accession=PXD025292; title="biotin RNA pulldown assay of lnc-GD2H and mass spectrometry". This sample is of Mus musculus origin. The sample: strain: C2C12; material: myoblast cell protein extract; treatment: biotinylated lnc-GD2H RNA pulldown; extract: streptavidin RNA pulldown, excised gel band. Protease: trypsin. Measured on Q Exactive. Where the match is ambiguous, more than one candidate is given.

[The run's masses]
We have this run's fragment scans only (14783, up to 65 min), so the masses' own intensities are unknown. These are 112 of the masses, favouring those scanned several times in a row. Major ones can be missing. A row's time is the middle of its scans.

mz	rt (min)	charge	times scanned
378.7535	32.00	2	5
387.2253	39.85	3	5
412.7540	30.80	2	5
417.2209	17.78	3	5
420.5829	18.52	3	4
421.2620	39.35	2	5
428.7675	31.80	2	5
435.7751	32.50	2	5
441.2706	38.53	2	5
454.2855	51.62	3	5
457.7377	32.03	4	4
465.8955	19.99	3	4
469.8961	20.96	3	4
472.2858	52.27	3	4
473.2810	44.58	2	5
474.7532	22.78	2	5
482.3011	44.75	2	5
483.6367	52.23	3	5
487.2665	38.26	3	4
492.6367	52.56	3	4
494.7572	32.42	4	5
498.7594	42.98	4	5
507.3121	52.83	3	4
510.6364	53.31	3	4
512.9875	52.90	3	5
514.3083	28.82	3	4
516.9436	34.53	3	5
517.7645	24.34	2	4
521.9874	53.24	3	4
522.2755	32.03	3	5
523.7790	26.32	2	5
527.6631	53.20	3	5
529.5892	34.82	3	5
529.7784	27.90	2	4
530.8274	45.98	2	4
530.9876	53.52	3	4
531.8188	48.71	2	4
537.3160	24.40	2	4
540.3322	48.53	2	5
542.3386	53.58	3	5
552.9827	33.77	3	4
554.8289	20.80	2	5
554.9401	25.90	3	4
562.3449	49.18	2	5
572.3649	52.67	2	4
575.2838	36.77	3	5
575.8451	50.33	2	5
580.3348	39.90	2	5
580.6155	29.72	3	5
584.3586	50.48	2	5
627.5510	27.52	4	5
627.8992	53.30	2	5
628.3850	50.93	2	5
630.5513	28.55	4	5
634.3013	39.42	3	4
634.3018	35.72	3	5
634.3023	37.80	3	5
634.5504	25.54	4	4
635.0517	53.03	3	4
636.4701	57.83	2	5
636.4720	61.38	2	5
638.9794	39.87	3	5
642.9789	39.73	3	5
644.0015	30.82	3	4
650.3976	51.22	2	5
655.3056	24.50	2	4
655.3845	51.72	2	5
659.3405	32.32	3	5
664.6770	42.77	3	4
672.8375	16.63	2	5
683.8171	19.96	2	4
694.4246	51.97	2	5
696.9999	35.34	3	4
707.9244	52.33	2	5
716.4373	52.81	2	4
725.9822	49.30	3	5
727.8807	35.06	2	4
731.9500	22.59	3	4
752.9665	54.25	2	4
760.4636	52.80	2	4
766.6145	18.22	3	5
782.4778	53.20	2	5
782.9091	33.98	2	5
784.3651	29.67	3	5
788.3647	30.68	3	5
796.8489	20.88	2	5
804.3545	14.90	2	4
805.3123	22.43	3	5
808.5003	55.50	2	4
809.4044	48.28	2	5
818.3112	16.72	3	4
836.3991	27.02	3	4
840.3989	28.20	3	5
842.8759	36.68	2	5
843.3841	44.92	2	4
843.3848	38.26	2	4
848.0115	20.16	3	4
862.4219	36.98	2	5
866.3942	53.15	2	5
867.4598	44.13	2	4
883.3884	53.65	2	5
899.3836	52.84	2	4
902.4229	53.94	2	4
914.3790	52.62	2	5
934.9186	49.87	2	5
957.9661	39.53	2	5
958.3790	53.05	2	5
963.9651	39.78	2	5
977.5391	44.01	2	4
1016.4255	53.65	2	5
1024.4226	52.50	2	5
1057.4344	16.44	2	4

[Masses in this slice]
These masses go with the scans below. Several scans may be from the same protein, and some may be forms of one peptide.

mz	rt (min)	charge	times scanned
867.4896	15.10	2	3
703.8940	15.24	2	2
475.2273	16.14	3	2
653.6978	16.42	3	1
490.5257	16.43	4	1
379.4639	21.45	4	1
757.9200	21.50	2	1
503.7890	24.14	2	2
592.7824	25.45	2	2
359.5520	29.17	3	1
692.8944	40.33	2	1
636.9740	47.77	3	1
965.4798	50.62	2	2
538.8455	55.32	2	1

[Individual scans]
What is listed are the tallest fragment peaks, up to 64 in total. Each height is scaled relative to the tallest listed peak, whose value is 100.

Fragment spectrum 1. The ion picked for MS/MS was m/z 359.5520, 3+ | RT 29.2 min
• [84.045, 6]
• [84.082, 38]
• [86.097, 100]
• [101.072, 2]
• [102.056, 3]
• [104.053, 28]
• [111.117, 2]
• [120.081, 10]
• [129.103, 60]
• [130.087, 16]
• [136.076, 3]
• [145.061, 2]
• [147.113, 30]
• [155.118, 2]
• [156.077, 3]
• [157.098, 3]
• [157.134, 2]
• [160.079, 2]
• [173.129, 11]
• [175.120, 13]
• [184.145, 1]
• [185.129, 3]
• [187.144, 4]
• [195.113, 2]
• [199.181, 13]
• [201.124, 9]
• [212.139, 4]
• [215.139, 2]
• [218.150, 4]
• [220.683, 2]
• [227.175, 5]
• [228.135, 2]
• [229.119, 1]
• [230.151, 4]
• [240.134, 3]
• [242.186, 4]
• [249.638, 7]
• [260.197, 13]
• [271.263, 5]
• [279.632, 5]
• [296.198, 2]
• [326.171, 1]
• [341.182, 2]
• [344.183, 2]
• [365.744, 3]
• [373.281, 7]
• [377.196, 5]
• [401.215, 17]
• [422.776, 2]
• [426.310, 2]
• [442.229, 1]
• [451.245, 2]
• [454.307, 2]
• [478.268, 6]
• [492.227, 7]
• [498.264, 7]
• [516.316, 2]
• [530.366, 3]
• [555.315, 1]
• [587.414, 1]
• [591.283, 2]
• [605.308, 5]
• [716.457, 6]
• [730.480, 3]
Leading candidate: KETMTLILK 0.98
Ions assigned:
• [84.045, 6] <Imm-E-18>
• [84.082, 38] <Imm-K-17>
• [86.097, 100] <Imm-L/I>
• [101.072, 2] <n/a>
• [102.056, 3] <Imm-E>
• [104.053, 28] <Imm-M>
• [111.117, 2] <n/a>
• [120.081, 10] <n/a>
• [129.103, 60] <y1-18>
• [130.087, 16] <y1-17>
• [136.076, 3] <n/a>
• [145.061, 2] <n/a>
• [147.113, 30] <y1>
• [155.118, 2] <n/a>
• [156.077, 3] <n/a>
• [157.098, 3] <n/a>
• [157.134, 2] <n/a>
• [160.079, 2] <n/a>
• [173.129, 11] <n/a>
• [175.120, 13] <n/a>
• [184.145, 1] <n/a>
• [185.129, 3] <n/a>
• [187.144, 4] <y3^2+>
• [195.113, 2] <n/a>
• [199.181, 13] <internal-LI-28>
• [201.124, 9] <n/a>
• [212.139, 4] <n/a>
• [215.139, 2] <internal-TL>
• [218.150, 4] <n/a>
• [220.683, 2] <n/a>
• [227.175, 5] <internal-LI>
• [228.135, 2] <n/a>
• [229.119, 1] <n/a>
• [230.151, 4] <a2>
• [240.134, 3] <b2-18>
• [242.186, 4] <y2-18>
• [249.638, 7] <n/a>
• [260.197, 13] <y2>
• [271.263, 5] <n/a>
• [279.632, 5] <n/a>
• [296.198, 2] <n/a>
• [326.171, 1] <n/a>
• [341.182, 2] <b3-18>
• [344.183, 2] <n/a>
• [365.744, 3] <n/a>
• [373.281, 7] <y3>
• [377.196, 5] <n/a>
• [401.215, 17] <n/a>
• [422.776, 2] <n/a>
• [426.310, 2] <n/a>
• [442.229, 1] <n/a>
• [451.245, 2] <n/a>
• [454.307, 2] <n/a>
• [478.268, 6] <n/a>
• [492.227, 7] <n/a>
• [498.264, 7] <n/a>
• [516.316, 2] <n/a>
• [530.366, 3] <n/a>
• [555.315, 1] <n/a>
• [587.414, 1] <y5>
• [591.283, 2] <b5>
• [605.308, 5] <n/a>
• [716.457, 6] <n/a>
• [730.480, 3] <n/a>

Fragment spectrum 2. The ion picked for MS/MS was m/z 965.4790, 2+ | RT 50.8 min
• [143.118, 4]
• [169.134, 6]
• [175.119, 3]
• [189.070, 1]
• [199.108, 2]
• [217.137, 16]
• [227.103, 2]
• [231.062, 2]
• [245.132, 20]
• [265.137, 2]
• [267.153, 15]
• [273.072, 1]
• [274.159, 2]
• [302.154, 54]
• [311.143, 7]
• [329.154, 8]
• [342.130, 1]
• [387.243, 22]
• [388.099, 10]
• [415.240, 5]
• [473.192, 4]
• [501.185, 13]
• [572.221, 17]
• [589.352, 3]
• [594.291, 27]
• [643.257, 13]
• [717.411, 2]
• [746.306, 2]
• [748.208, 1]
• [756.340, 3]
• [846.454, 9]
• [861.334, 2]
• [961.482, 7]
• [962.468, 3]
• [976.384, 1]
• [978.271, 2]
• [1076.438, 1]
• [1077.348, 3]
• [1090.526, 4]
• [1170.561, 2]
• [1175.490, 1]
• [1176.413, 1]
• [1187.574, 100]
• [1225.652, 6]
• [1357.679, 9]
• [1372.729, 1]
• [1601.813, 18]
Leading candidate: unknown

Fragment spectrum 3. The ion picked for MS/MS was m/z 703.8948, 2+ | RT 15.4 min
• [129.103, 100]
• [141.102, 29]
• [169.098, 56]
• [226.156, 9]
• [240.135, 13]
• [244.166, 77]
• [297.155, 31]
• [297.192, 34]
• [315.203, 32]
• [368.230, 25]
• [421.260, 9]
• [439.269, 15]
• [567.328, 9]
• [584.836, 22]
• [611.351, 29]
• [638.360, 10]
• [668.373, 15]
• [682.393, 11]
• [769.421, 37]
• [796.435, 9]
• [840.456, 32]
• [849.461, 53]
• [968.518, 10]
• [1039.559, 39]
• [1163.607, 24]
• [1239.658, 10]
Leading candidate: APAKAQASAPAQAPK 0.99
Ions assigned:
• [129.103, 100] <y1-18>
• [141.102, 29] <a2>
• [169.098, 56] <b2>
• [226.156, 9] <y2-18>
• [240.135, 13] <b3>
• [244.166, 77] <y2>
• [297.155, 31] <internal-PAQ>
• [297.192, 34] <y3-18>
• [315.203, 32] <y3>
• [368.230, 25] <b4>
• [421.260, 9] <b5-18>
• [439.269, 15] <b5>
• [567.328, 9] <b6>
• [584.836, 22] <n/a>
• [611.351, 29] <y6>
• [638.360, 10] <b7>
• [668.373, 15] <y14^2+>
• [682.393, 11] <y7>
• [769.421, 37] <y8>
• [796.435, 9] <b9>
• [840.456, 32] <y9>
• [849.461, 53] <n/a>
• [968.518, 10] <y10>
• [1039.559, 39] <y11>
• [1163.607, 24] <b13>
• [1239.658, 10] <n/a>

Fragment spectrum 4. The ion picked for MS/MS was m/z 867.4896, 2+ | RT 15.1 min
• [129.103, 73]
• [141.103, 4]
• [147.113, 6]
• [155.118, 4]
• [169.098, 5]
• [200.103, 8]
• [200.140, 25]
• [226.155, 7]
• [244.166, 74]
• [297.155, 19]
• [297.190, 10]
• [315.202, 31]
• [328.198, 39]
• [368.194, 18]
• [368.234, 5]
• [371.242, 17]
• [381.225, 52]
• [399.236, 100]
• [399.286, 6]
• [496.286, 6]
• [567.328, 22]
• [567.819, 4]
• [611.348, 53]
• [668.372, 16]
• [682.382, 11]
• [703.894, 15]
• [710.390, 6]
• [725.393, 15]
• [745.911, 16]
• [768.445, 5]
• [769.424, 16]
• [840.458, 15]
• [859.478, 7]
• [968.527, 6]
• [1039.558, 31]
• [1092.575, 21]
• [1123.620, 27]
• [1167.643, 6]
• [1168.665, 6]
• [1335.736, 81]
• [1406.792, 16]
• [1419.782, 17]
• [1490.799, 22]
Compared with scan 3, the neutral mass is about 327.19 Da heavier. The peaks in common include scan 3's y3, y6, y7, y8, y9, y10, y11 and y14^2+. Shifted by that mass: scan 3's b2 to 496.29 (b6 here), b3 to 567.33 (b7 here), b9 to 1123.62 (b13 here), b13 to 1490.80 (b17 here).
Leading candidate: AGAKAPAKAQASAPAQAPK 0.99
Ions assigned:
• [129.103, 73] <y1-18>
• [141.103, 4] <internal-AP-28>
• [147.113, 6] <y1>
• [155.118, 4] <n/a>
• [169.098, 5] <internal-AP>
• [200.103, 8] <b3>
• [200.140, 25] <internal-AK>
• [226.155, 7] <y2-18>
• [244.166, 74] <y2>
• [297.155, 19] <internal-PAQ>
• [297.190, 10] <n/a>
• [315.202, 31] <y3>
• [328.198, 39] <b4>
• [368.194, 18] <internal-APAQ>
• [368.234, 5] <n/a>
• [371.242, 17] <a5>
• [381.225, 52] <b5-18>
• [399.236, 100] <b5>
• [399.286, 6] <n/a>
• [496.286, 6] <b6>
• [567.328, 22] <b7>
• [567.819, 4] <n/a>
• [611.348, 53] <y6>
• [668.372, 16] <y14^2+>
• [682.382, 11] <y7>
• [703.894, 15] <y15^2+>
• [710.390, 6] <b16^2+>
• [725.393, 15] <n/a>
• [745.911, 16] <b17^2+>
• [768.445, 5] <n/a>
• [769.424, 16] <y8>
• [840.458, 15] <y9>
• [859.478, 7] <n/a>
• [968.527, 6] <y10>
• [1039.558, 31] <y11>
• [1092.575, 21] <n/a>
• [1123.620, 27] <b13>
• [1167.643, 6] <y12>
• [1168.665, 6] <n/a>
• [1335.736, 81] <y14>
• [1406.792, 16] <y15>
• [1419.782, 17] <b16>
• [1490.799, 22] <b17>

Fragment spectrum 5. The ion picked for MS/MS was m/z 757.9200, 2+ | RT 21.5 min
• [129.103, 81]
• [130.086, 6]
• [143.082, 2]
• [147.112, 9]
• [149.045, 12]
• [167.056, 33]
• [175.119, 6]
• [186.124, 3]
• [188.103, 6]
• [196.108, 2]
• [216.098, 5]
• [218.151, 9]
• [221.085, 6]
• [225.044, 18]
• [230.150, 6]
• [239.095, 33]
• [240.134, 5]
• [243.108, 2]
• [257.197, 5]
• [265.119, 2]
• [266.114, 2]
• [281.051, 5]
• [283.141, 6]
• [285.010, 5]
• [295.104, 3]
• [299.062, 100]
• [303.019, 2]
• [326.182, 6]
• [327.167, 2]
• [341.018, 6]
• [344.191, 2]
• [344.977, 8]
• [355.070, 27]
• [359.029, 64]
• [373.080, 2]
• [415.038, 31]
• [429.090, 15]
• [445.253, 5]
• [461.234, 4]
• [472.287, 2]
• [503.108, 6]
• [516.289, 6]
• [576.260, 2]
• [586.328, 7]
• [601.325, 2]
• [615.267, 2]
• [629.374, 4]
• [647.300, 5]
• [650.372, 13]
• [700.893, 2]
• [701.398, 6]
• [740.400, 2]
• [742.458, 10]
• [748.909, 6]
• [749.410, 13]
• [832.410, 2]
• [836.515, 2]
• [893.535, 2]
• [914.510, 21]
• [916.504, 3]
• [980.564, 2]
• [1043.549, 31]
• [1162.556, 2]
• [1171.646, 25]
Leading candidate: NTKKEGDLLAAQAR 0.99
Ions assigned:
• [129.103, 81] <n/a>
• [130.086, 6] <n/a>
• [143.082, 2] <n/a>
• [147.112, 9] <n/a>
• [149.045, 12] <n/a>
• [167.056, 33] <n/a>
• [175.119, 6] <y1>
• [186.124, 3] <n/a>
• [188.103, 6] <a2>
• [196.108, 2] <n/a>
• [216.098, 5] <b2>
• [218.151, 9] <n/a>
• [221.085, 6] <n/a>
• [225.044, 18] <n/a>
• [230.150, 6] <n/a>
• [239.095, 33] <n/a>
• [240.134, 5] <n/a>
• [243.108, 2] <n/a>
• [257.197, 5] <n/a>
• [265.119, 2] <n/a>
• [266.114, 2] <n/a>
• [281.051, 5] <n/a>
• [283.141, 6] <n/a>
• [285.010, 5] <n/a>
• [295.104, 3] <n/a>
• [299.062, 100] <n/a>
• [303.019, 2] <n/a>
• [326.182, 6] <b3-18>
• [327.167, 2] <b3-17>
• [341.018, 6] <n/a>
• [344.191, 2] <b3>
• [344.977, 8] <n/a>
• [355.070, 27] <n/a>
• [359.029, 64] <n/a>
• [373.080, 2] <n/a>
• [415.038, 31] <n/a>
• [429.090, 15] <n/a>
• [445.253, 5] <y4>
• [461.234, 4] <n/a>
• [472.287, 2] <b4>
• [503.108, 6] <n/a>
• [516.289, 6] <y5>
• [576.260, 2] <n/a>
• [586.328, 7] <y11^2+>
• [601.325, 2] <b5>
• [615.267, 2] <n/a>
• [629.374, 4] <y6>
• [647.300, 5] <n/a>
• [650.372, 13] <y12^2+>
• [700.893, 2] <y13^2+>
• [701.398, 6] <n/a>
• [740.400, 2] <n/a>
• [742.458, 10] <y7>
• [748.909, 6] <prec-18^2+>
• [749.410, 13] <prec-17^2+>
• [832.410, 2] <n/a>
• [836.515, 2] <n/a>
• [893.535, 2] <n/a>
• [914.510, 21] <y9>
• [916.504, 3] <n/a>
• [980.564, 2] <n/a>
• [1043.549, 31] <y10>
• [1162.556, 2] <n/a>
• [1171.646, 25] <y11>

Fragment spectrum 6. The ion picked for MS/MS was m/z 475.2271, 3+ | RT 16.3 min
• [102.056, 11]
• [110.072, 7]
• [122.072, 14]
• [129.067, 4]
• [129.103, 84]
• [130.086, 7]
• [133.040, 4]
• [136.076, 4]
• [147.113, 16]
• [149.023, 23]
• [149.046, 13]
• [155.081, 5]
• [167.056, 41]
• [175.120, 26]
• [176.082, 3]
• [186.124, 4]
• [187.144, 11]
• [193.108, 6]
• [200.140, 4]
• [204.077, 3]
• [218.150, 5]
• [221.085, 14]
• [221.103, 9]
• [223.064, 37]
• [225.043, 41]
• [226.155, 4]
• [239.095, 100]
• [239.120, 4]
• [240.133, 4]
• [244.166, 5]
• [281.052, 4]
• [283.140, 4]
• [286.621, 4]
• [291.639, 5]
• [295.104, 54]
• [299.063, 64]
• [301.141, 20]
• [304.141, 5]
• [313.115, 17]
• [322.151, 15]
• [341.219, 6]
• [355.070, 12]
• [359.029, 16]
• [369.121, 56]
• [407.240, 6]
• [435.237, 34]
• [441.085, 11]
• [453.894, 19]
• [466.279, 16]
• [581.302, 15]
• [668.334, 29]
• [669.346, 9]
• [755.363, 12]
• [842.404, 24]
Leading candidate: unassigned

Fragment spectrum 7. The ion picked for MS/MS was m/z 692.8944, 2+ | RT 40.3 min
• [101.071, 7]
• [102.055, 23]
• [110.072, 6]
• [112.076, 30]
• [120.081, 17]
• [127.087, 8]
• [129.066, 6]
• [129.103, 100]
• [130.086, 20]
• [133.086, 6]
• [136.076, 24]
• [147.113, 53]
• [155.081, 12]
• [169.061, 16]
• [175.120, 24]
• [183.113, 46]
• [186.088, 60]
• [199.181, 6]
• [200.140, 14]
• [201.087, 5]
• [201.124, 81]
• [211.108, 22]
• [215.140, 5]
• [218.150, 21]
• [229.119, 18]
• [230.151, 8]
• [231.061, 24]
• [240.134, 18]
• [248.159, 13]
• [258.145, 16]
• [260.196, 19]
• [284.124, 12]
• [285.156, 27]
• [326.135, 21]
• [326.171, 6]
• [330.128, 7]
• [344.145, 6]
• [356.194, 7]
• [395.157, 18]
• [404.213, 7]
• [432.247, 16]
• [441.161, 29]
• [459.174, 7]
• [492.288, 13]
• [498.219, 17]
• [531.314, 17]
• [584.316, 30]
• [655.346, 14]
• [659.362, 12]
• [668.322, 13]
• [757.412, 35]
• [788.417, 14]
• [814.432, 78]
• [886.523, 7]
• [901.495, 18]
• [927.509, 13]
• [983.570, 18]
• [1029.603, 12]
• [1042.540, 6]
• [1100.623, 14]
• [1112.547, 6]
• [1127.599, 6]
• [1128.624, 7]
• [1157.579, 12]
Leading candidate: GQVAKLEAALGEAK 0.99
Ions assigned:
• [101.071, 7] <Imm-Q>
• [102.055, 23] <Imm-E>
• [110.072, 6] <n/a>
• [112.076, 30] <n/a>
• [120.081, 17] <n/a>
• [127.087, 8] <n/a>
• [129.066, 6] <n/a>
• [129.103, 100] <y1-18>
• [130.086, 20] <y1-17>
• [133.086, 6] <n/a>
• [136.076, 24] <n/a>
• [147.113, 53] <y1>
• [155.081, 12] <n/a>
• [169.061, 16] <b2-17>
• [175.120, 24] <n/a>
• [183.113, 46] <n/a>
• [186.088, 60] <b2>
• [199.181, 6] <n/a>
• [200.140, 14] <y2-18>
• [201.087, 5] <n/a>
• [201.124, 81] <y2-17>
• [211.108, 22] <n/a>
• [215.140, 5] <n/a>
• [218.150, 21] <y2>
• [229.119, 18] <n/a>
• [230.151, 8] <n/a>
• [231.061, 24] <n/a>
• [240.134, 18] <n/a>
• [248.159, 13] <n/a>
• [258.145, 16] <n/a>
• [260.196, 19] <n/a>
• [284.124, 12] <n/a>
• [285.156, 27] <b3>
• [326.135, 21] <n/a>
• [326.171, 6] <n/a>
• [330.128, 7] <n/a>
• [344.145, 6] <n/a>
• [356.194, 7] <b4>
• [395.157, 18] <n/a>
• [404.213, 7] <y4>
• [432.247, 16] <n/a>
• [441.161, 29] <n/a>
• [459.174, 7] <n/a>
• [492.288, 13] <n/a>
• [498.219, 17] <n/a>
• [531.314, 17] <n/a>
• [584.316, 30] <b12^2+>
• [655.346, 14] <n/a>
• [659.362, 12] <y7>
• [668.322, 13] <n/a>
• [757.412, 35] <n/a>
• [788.417, 14] <y8>
• [814.432, 78] <n/a>
• [886.523, 7] <n/a>
• [901.495, 18] <y9>
• [927.509, 13] <n/a>
• [983.570, 18] <n/a>
• [1029.603, 12] <y10>
• [1042.540, 6] <n/a>
• [1100.623, 14] <y11>
• [1112.547, 6] <n/a>
• [1127.599, 6] <n/a>
• [1128.624, 7] <n/a>
• [1157.579, 12] <n/a>
Apparently also in the isolation window: EVDDLGPEVGDIK/2 at m/z 693.35, with 229.12 -> b2; 260.20 -> y2; 344.15 -> b3; 432.25 -> y4; 459.17 -> b4; 531.31 -> y5; 757.41 -> y7; 814.43 -> y8; 927.51 -> y9; 1042.54 -> y10

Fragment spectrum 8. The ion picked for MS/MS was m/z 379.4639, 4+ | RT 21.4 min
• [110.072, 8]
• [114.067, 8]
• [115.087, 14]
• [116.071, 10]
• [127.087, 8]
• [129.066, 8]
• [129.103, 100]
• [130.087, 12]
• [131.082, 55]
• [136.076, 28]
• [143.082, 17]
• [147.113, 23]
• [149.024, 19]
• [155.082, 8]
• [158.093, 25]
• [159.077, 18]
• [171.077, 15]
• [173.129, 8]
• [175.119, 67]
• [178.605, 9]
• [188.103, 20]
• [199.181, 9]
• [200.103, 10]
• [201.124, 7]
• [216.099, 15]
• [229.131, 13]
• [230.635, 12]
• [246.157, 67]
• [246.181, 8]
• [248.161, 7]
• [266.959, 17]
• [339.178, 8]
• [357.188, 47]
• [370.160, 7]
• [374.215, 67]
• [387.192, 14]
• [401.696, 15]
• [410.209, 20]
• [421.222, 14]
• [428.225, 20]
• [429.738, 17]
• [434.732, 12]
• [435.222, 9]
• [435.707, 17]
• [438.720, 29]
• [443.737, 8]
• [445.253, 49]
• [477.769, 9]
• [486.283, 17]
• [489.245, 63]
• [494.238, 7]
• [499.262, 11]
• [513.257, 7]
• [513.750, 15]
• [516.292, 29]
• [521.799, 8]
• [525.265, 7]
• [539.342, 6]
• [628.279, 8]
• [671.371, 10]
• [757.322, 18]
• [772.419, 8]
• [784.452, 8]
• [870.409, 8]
Same neutral mass as scan 5, at another charge and at about the same time. Recurring here: scan 5's b2, y1, y4 and y5.
Leading candidate: NTKKEGDLLAAQAR 0.99
Ions assigned:
• [110.072, 8] <n/a>
• [114.067, 8] <n/a>
• [115.087, 14] <n/a>
• [116.071, 10] <n/a>
• [127.087, 8] <n/a>
• [129.066, 8] <n/a>
• [129.103, 100] <n/a>
• [130.087, 12] <n/a>
• [131.082, 55] <n/a>
• [136.076, 28] <n/a>
• [143.082, 17] <n/a>
• [147.113, 23] <n/a>
• [149.024, 19] <n/a>
• [155.082, 8] <n/a>
• [158.093, 25] <y1-17>
• [159.077, 18] <n/a>
• [171.077, 15] <n/a>
• [173.129, 8] <n/a>
• [175.119, 67] <y1>
• [178.605, 9] <n/a>
• [188.103, 20] <a2>
• [199.181, 9] <n/a>
• [200.103, 10] <n/a>
• [201.124, 7] <n/a>
• [216.099, 15] <b2>
• [229.131, 13] <y2-17>
• [230.635, 12] <n/a>
• [246.157, 67] <y2>
• [246.181, 8] <n/a>
• [248.161, 7] <n/a>
• [266.959, 17] <n/a>
• [339.178, 8] <n/a>
• [357.188, 47] <y3-17>
• [370.160, 7] <n/a>
• [374.215, 67] <y3>
• [387.192, 14] <b7^2+>
• [401.696, 15] <n/a>
• [410.209, 20] <n/a>
• [421.222, 14] <n/a>
• [428.225, 20] <y4-17>
• [429.738, 17] <n/a>
• [434.732, 12] <b8-18^2+>
• [435.222, 9] <b8-17^2+>
• [435.707, 17] <n/a>
• [438.720, 29] <n/a>
• [443.737, 8] <b8^2+>
• [445.253, 49] <y4>
• [477.769, 9] <n/a>
• [486.283, 17] <n/a>
• [489.245, 63] <n/a>
• [494.238, 7] <n/a>
• [499.262, 11] <y5-17>
• [513.257, 7] <n/a>
• [513.750, 15] <n/a>
• [516.292, 29] <y5>
• [521.799, 8] <n/a>
• [525.265, 7] <n/a>
• [539.342, 6] <n/a>
• [628.279, 8] <n/a>
• [671.371, 10] <n/a>
• [757.322, 18] <n/a>
• [772.419, 8] <n/a>
• [784.452, 8] <n/a>
• [870.409, 8] <n/a>

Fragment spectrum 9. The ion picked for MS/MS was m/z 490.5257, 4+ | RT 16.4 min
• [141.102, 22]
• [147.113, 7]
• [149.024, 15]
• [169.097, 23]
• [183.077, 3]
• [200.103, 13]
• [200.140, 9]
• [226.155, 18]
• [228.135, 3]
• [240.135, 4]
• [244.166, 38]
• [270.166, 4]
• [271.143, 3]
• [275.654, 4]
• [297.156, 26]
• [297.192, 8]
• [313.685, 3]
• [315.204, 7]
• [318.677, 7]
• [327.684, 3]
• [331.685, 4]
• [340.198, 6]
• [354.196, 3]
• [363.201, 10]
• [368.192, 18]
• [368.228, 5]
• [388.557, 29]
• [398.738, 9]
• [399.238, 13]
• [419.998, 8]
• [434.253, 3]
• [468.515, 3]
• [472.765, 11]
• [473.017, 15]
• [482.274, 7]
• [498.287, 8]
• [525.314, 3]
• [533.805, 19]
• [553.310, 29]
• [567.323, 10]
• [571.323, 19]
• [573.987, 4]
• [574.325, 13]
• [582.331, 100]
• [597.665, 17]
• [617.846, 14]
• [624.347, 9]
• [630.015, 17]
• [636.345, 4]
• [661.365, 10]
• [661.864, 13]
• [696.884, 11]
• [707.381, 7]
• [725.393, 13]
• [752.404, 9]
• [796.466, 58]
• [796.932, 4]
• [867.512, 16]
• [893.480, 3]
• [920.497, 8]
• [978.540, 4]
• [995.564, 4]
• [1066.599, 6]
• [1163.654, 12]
Compared with scan 3, the neutral mass is about 552.30 Da heavier. Shared peaks include scan 3's b2, b3, b4, b6, y2 and y3. Shifted by that mass: scan 3's y6 to 1163.65 (y12 here).
Leading candidate: APAKAQASAPAQAPKGAQAPK 0.99
Ions assigned:
• [141.102, 22] <a2>
• [147.113, 7] <y1>
• [149.024, 15] <n/a>
• [169.097, 23] <b2>
• [183.077, 3] <n/a>
• [200.103, 13] <internal-AQ>
• [200.140, 9] <internal-AK>
• [226.155, 18] <y2-18>
• [228.135, 3] <n/a>
• [240.135, 4] <b3>
• [244.166, 38] <y2>
• [270.166, 4] <n/a>
• [271.143, 3] <n/a>
• [275.654, 4] <b6-17^2+>
• [297.156, 26] <internal-PAQ>
• [297.192, 8] <y3-18>
• [313.685, 3] <n/a>
• [315.204, 7] <y3>
• [318.677, 7] <n/a>
• [327.684, 3] <n/a>
• [331.685, 4] <n/a>
• [340.198, 6] <n/a>
• [354.196, 3] <b8-18^2+>
• [363.201, 10] <b8^2+>
• [368.192, 18] <internal-APAQ>
• [368.228, 5] <b4>
• [388.557, 29] <y12^3+>
• [398.738, 9] <y8^2+>
• [399.238, 13] <internal-AKAQ>
• [419.998, 8] <n/a>
• [434.253, 3] <y9^2+>
• [468.515, 3] <n/a>
• [472.765, 11] <y20^4+>
• [473.017, 15] <y20^4+ 13C>
• [482.274, 7] <internal-PKGAQ>
• [498.287, 8] <y10^2+>
• [525.314, 3] <n/a>
• [533.805, 19] <y11^2+>
• [553.310, 29] <internal-PKGAQA>
• [567.323, 10] <b6>
• [571.323, 19] <y6>
• [573.987, 4] <y18^3+>
• [574.325, 13] <n/a>
• [582.331, 100] <y12^2+>
• [597.665, 17] <y19^3+>
• [617.846, 14] <y13^2+>
• [624.347, 9] <n/a>
• [630.015, 17] <y20^3+>
• [636.345, 4] <n/a>
• [661.365, 10] <y14^2+>
• [661.864, 13] <y14^2+ 13C>
• [696.884, 11] <y15^2+>
• [707.381, 7] <b8-18>
• [725.393, 13] <b8>
• [752.404, 9] <y16-17^2+>
• [796.466, 58] <y8>
• [796.932, 4] <n/a>
• [867.512, 16] <y9>
• [893.480, 3] <b10>
• [920.497, 8] <n/a>
• [978.540, 4] <y10-17>
• [995.564, 4] <y10>
• [1066.599, 6] <y11>
• [1163.654, 12] <y12>

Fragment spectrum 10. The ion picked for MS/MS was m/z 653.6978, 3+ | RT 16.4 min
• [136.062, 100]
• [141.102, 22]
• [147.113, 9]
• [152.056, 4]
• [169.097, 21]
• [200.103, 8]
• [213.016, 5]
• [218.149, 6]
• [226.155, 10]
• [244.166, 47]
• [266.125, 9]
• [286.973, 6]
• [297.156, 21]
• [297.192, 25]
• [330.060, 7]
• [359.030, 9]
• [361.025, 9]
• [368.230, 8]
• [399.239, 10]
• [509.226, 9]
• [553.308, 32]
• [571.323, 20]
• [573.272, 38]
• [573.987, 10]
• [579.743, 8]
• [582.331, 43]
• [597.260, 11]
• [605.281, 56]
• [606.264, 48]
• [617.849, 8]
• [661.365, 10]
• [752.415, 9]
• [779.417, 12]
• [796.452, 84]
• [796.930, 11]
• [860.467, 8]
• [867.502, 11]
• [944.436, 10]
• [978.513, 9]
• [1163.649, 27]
Same neutral mass as scan 9, at another charge and at about the same time. Shared peaks include that scan's y2, y6, y9, y12, y12^2+, y13^2+, y14^2+ and y18^3+.
Leading candidate: APAKAQASAPAQAPKGAQAPK 0.99
Ions assigned:
• [136.062, 100] <n/a>
• [141.102, 22] <a2>
• [147.113, 9] <y1>
• [152.056, 4] <n/a>
• [169.097, 21] <b2>
• [200.103, 8] <n/a>
• [213.016, 5] <n/a>
• [218.149, 6] <n/a>
• [226.155, 10] <y2-18>
• [244.166, 47] <y2>
• [266.125, 9] <n/a>
• [286.973, 6] <n/a>
• [297.156, 21] <internal-PAQ>
• [297.192, 25] <y3-18>
• [330.060, 7] <n/a>
• [359.030, 9] <n/a>
• [361.025, 9] <n/a>
• [368.230, 8] <b4>
• [399.239, 10] <n/a>
• [509.226, 9] <n/a>
• [553.308, 32] <internal-PKGAQA>
• [571.323, 20] <y6>
• [573.272, 38] <n/a>
• [573.987, 10] <y18^3+>
• [579.743, 8] <n/a>
• [582.331, 43] <y12^2+>
• [597.260, 11] <n/a>
• [605.281, 56] <n/a>
• [606.264, 48] <n/a>
• [617.849, 8] <y13^2+>
• [661.365, 10] <y14^2+>
• [752.415, 9] <n/a>
• [779.417, 12] <n/a>
• [796.452, 84] <n/a>
• [796.930, 11] <n/a>
• [860.467, 8] <n/a>
• [867.502, 11] <y9>
• [944.436, 10] <n/a>
• [978.513, 9] <n/a>
• [1163.649, 27] <y12>

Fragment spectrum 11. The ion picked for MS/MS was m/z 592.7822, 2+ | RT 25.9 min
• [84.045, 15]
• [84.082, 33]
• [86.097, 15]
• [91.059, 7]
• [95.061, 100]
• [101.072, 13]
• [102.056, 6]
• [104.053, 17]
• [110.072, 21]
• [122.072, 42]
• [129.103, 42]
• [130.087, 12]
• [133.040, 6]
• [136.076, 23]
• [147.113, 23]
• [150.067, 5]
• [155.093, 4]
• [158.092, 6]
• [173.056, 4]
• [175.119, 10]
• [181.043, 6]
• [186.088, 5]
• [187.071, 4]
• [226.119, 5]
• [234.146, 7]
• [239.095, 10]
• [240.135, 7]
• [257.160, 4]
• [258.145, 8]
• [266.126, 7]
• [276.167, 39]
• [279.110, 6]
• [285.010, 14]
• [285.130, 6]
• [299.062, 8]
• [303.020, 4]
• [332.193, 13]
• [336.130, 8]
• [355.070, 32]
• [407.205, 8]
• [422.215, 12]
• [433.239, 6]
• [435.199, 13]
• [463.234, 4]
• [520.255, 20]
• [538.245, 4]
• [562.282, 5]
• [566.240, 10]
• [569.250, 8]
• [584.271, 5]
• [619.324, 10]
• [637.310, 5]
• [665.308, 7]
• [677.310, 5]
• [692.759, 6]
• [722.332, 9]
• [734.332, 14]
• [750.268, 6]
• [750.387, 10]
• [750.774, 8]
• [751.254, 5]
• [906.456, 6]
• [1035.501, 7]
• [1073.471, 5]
Leading candidate: KGKGAFC(+45.99)N(+0.98)GQK 0.45 or RQYNDHHSK 0.20
Ions assigned (first sequence):
• [84.045, 15] <Imm-Q-17>
• [84.082, 33] <Imm-K-17>
• [86.097, 15] <n/a>
• [91.059, 7] <n/a>
• [95.061, 100] <n/a>
• [101.072, 13] <Imm-Q>
• [102.056, 6] <n/a>
• [104.053, 17] <n/a>
• [110.072, 21] <n/a>
• [122.072, 42] <n/a>
• [129.103, 42] <y1-18>
• [130.087, 12] <y1-17>
• [133.040, 6] <n/a>
• [136.076, 23] <n/a>
• [147.113, 23] <y1>
• [150.067, 5] <n/a>
• [155.093, 4] <n/a>
• [158.092, 6] <n/a>
• [173.056, 4] <n/a>
• [175.119, 10] <n/a>
• [181.043, 6] <n/a>
• [186.088, 5] <n/a>
• [187.071, 4] <n/a>
• [226.119, 5] <n/a>
• [234.146, 7] <n/a>
• [239.095, 10] <n/a>
• [240.135, 7] <n/a>
• [257.160, 4] <y2-18>
• [258.145, 8] <y2-17>
• [266.126, 7] <n/a>
• [276.167, 39] <n/a>
• [279.110, 6] <n/a>
• [285.010, 14] <n/a>
• [285.130, 6] <n/a>
• [299.062, 8] <n/a>
• [303.020, 4] <n/a>
• [332.193, 13] <y3>
• [336.130, 8] <n/a>
• [355.070, 32] <n/a>
• [407.205, 8] <n/a>
• [422.215, 12] <n/a>
• [433.239, 6] <n/a>
• [435.199, 13] <n/a>
• [463.234, 4] <n/a>
• [520.255, 20] <n/a>
• [538.245, 4] <n/a>
• [562.282, 5] <n/a>
• [566.240, 10] <n/a>
• [569.250, 8] <n/a>
• [584.271, 5] <prec-17^2+>
• [619.324, 10] <n/a>
• [637.310, 5] <n/a>
• [665.308, 7] <n/a>
• [677.310, 5] <n/a>
• [692.759, 6] <n/a>
• [722.332, 9] <n/a>
• [734.332, 14] <n/a>
• [750.268, 6] <n/a>
• [750.387, 10] <n/a>
• [750.774, 8] <n/a>
• [751.254, 5] <n/a>
• [906.456, 6] <n/a>
• [1035.501, 7] <n/a>
• [1073.471, 5] <n/a>

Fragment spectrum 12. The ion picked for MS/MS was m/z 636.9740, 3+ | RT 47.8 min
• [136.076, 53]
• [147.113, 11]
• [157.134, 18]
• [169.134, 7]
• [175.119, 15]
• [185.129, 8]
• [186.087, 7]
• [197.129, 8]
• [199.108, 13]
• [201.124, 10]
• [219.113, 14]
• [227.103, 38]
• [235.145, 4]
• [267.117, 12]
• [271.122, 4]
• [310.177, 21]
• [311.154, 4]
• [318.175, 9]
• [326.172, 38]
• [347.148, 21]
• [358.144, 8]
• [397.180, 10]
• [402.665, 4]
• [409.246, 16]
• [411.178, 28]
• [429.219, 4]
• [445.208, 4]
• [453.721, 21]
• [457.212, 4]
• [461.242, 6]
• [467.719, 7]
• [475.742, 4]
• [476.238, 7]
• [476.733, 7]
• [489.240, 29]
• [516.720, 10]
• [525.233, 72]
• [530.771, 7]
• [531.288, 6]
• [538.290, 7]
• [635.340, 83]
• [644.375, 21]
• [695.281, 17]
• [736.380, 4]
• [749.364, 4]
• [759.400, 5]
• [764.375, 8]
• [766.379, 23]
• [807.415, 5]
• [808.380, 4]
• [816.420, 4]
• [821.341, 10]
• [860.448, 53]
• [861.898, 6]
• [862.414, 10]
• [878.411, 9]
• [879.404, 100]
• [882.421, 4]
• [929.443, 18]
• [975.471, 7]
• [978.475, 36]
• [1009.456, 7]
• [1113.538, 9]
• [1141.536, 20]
Leading candidate: GMC(+45.99)LLEQIDSFKPPQ(+0.98)R 0.25 or DGFTSEGEILEISDIQR 0.05
Ions assigned (first sequence):
• [136.076, 53] <n/a>
• [147.113, 11] <n/a>
• [157.134, 18] <n/a>
• [169.134, 7] <n/a>
• [175.119, 15] <y1>
• [185.129, 8] <n/a>
• [186.087, 7] <n/a>
• [197.129, 8] <n/a>
• [199.108, 13] <n/a>
• [201.124, 10] <n/a>
• [219.113, 14] <n/a>
• [227.103, 38] <n/a>
• [235.145, 4] <n/a>
• [267.117, 12] <n/a>
• [271.122, 4] <n/a>
• [310.177, 21] <n/a>
• [311.154, 4] <n/a>
• [318.175, 9] <n/a>
• [326.172, 38] <n/a>
• [347.148, 21] <n/a>
• [358.144, 8] <n/a>
• [397.180, 10] <n/a>
• [402.665, 4] <n/a>
• [409.246, 16] <n/a>
• [411.178, 28] <n/a>
• [429.219, 4] <n/a>
• [445.208, 4] <n/a>
• [453.721, 21] <n/a>
• [457.212, 4] <n/a>
• [461.242, 6] <n/a>
• [467.719, 7] <n/a>
• [475.742, 4] <n/a>
• [476.238, 7] <n/a>
• [476.733, 7] <n/a>
• [489.240, 29] <n/a>
• [516.720, 10] <n/a>
• [525.233, 72] <n/a>
• [530.771, 7] <n/a>
• [531.288, 6] <n/a>
• [538.290, 7] <n/a>
• [635.340, 83] <n/a>
• [644.375, 21] <n/a>
• [695.281, 17] <n/a>
• [736.380, 4] <n/a>
• [749.364, 4] <n/a>
• [759.400, 5] <n/a>
• [764.375, 8] <n/a>
• [766.379, 23] <n/a>
• [807.415, 5] <n/a>
• [808.380, 4] <n/a>
• [816.420, 4] <n/a>
• [821.341, 10] <b7>
• [860.448, 53] <y7>
• [861.898, 6] <n/a>
• [862.414, 10] <n/a>
• [878.411, 9] <n/a>
• [879.404, 100] <n/a>
• [882.421, 4] <n/a>
• [929.443, 18] <n/a>
• [975.471, 7] <y8>
• [978.475, 36] <n/a>
• [1009.456, 7] <n/a>
• [1113.538, 9] <n/a>
• [1141.536, 20] <n/a>

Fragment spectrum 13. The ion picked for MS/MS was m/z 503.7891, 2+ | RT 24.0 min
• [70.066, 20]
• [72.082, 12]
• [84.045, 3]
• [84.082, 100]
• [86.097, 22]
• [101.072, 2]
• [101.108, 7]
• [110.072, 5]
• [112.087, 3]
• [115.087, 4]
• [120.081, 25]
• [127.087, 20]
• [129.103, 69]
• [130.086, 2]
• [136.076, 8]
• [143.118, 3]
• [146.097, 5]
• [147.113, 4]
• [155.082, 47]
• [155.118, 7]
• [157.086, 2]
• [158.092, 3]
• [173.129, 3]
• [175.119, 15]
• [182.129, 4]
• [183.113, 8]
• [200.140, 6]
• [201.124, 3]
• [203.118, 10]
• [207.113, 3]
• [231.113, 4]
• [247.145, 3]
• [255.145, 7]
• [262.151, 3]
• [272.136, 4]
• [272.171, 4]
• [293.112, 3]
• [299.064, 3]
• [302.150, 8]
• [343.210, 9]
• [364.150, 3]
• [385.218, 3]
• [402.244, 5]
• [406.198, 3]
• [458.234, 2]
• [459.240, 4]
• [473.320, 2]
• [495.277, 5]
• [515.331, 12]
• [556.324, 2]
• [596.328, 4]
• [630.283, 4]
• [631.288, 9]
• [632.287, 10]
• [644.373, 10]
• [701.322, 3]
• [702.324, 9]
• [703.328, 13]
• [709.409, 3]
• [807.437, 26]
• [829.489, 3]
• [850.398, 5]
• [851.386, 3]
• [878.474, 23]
Leading candidate: ESFKIINR 0.45 or KFSDIQIR 0.05
Ions assigned (first sequence):
• [70.066, 20] <n/a>
• [72.082, 12] <n/a>
• [84.045, 3] <Imm-E-18>
• [84.082, 100] <Imm-K-17>
• [86.097, 22] <Imm-L/I>
• [101.072, 2] <n/a>
• [101.108, 7] <Imm-K>
• [110.072, 5] <n/a>
• [112.087, 3] <Imm-R-17>
• [115.087, 4] <n/a>
• [120.081, 25] <Imm-F>
• [127.087, 20] <n/a>
• [129.103, 69] <n/a>
• [130.086, 2] <n/a>
• [136.076, 8] <n/a>
• [143.118, 3] <n/a>
• [146.097, 5] <n/a>
• [147.113, 4] <n/a>
• [155.082, 47] <n/a>
• [155.118, 7] <n/a>
• [157.086, 2] <n/a>
• [158.092, 3] <y1-17>
• [173.129, 3] <n/a>
• [175.119, 15] <y1>
• [182.129, 4] <n/a>
• [183.113, 8] <n/a>
• [200.140, 6] <n/a>
• [201.124, 3] <n/a>
• [203.118, 10] <n/a>
• [207.113, 3] <n/a>
• [231.113, 4] <n/a>
• [247.145, 3] <n/a>
• [255.145, 7] <n/a>
• [262.151, 3] <n/a>
• [272.136, 4] <y2-17>
• [272.171, 4] <n/a>
• [293.112, 3] <n/a>
• [299.064, 3] <n/a>
• [302.150, 8] <n/a>
• [343.210, 9] <n/a>
• [364.150, 3] <b3>
• [385.218, 3] <y3-17>
• [402.244, 5] <y3>
• [406.198, 3] <n/a>
• [458.234, 2] <n/a>
• [459.240, 4] <n/a>
• [473.320, 2] <n/a>
• [495.277, 5] <prec-17^2+>
• [515.331, 12] <y4>
• [556.324, 2] <n/a>
• [596.328, 4] <n/a>
• [630.283, 4] <n/a>
• [631.288, 9] <n/a>
• [632.287, 10] <n/a>
• [644.373, 10] <n/a>
• [701.322, 3] <n/a>
• [702.324, 9] <n/a>
• [703.328, 13] <n/a>
• [709.409, 3] <n/a>
• [807.437, 26] <n/a>
• [829.489, 3] <n/a>
• [850.398, 5] <n/a>
• [851.386, 3] <n/a>
• [878.474, 23] <n/a>

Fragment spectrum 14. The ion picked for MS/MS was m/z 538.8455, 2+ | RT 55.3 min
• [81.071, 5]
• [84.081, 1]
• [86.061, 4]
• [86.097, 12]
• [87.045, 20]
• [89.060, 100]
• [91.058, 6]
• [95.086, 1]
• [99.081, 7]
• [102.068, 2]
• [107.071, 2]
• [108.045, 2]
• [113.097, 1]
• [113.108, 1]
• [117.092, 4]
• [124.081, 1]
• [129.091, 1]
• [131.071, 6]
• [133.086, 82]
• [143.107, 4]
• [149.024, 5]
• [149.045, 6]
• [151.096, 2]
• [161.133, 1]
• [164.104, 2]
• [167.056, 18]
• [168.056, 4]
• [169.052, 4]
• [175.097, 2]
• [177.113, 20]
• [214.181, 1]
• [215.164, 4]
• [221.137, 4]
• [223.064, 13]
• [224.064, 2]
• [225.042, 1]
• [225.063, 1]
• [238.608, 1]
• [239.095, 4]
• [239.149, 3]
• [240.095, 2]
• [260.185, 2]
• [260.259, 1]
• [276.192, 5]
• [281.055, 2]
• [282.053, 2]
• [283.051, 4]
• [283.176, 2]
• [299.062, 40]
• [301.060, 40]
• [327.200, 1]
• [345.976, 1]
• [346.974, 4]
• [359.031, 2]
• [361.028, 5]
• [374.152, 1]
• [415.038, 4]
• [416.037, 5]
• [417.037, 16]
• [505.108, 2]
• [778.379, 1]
Leading candidate: unassigned

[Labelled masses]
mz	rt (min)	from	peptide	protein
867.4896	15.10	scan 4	AGAKAPAKAQASAPAQAPK	Rpl29
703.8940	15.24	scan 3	APAKAQASAPAQAPK	Rpl29
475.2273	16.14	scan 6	no label	-
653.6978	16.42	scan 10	APAKAQASAPAQAPKGAQAPK	Rpl29
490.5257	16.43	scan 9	APAKAQASAPAQAPKGAQAPK	Rpl29
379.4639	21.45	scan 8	NTKKEGDLLAAQAR	Lmna
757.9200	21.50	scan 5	NTKKEGDLLAAQAR	Lmna
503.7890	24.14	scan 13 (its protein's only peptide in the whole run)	ESFKIINR (only a guess)	Zdbf2, if the peptide is right (rests on one peptide)
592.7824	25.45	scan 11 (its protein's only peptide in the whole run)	KGKGAFC(+45.99)N(+0.98)GQK (only a guess)	Impa1, if the peptide is right (rests on one peptide)
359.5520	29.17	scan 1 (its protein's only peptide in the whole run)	KETMTLILK	Rps6ka1 (rests on one peptide)
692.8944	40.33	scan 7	GQVAKLEAALGEAK	Lmna
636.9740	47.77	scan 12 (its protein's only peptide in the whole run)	GMC(+45.99)LLEQIDSFKPPQ(+0.98)R (only a guess)	Hbs1l, if the peptide is right (rests on one peptide)
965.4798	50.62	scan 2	no label	-
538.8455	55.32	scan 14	no label	-

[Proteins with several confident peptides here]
- Scans 3, 4, 9 and 10: 3 peptides of Large ribosomal subunit protein eL29 (Rpl29, P47915). These scans cover residues 127-151 of its 160 residues.
- Scans 5, 7 and 8: 2 peptides of Prelamin-A/C (Lmna, P48678). These scans cover residues 120-133 and 167-180 of its 665 residues.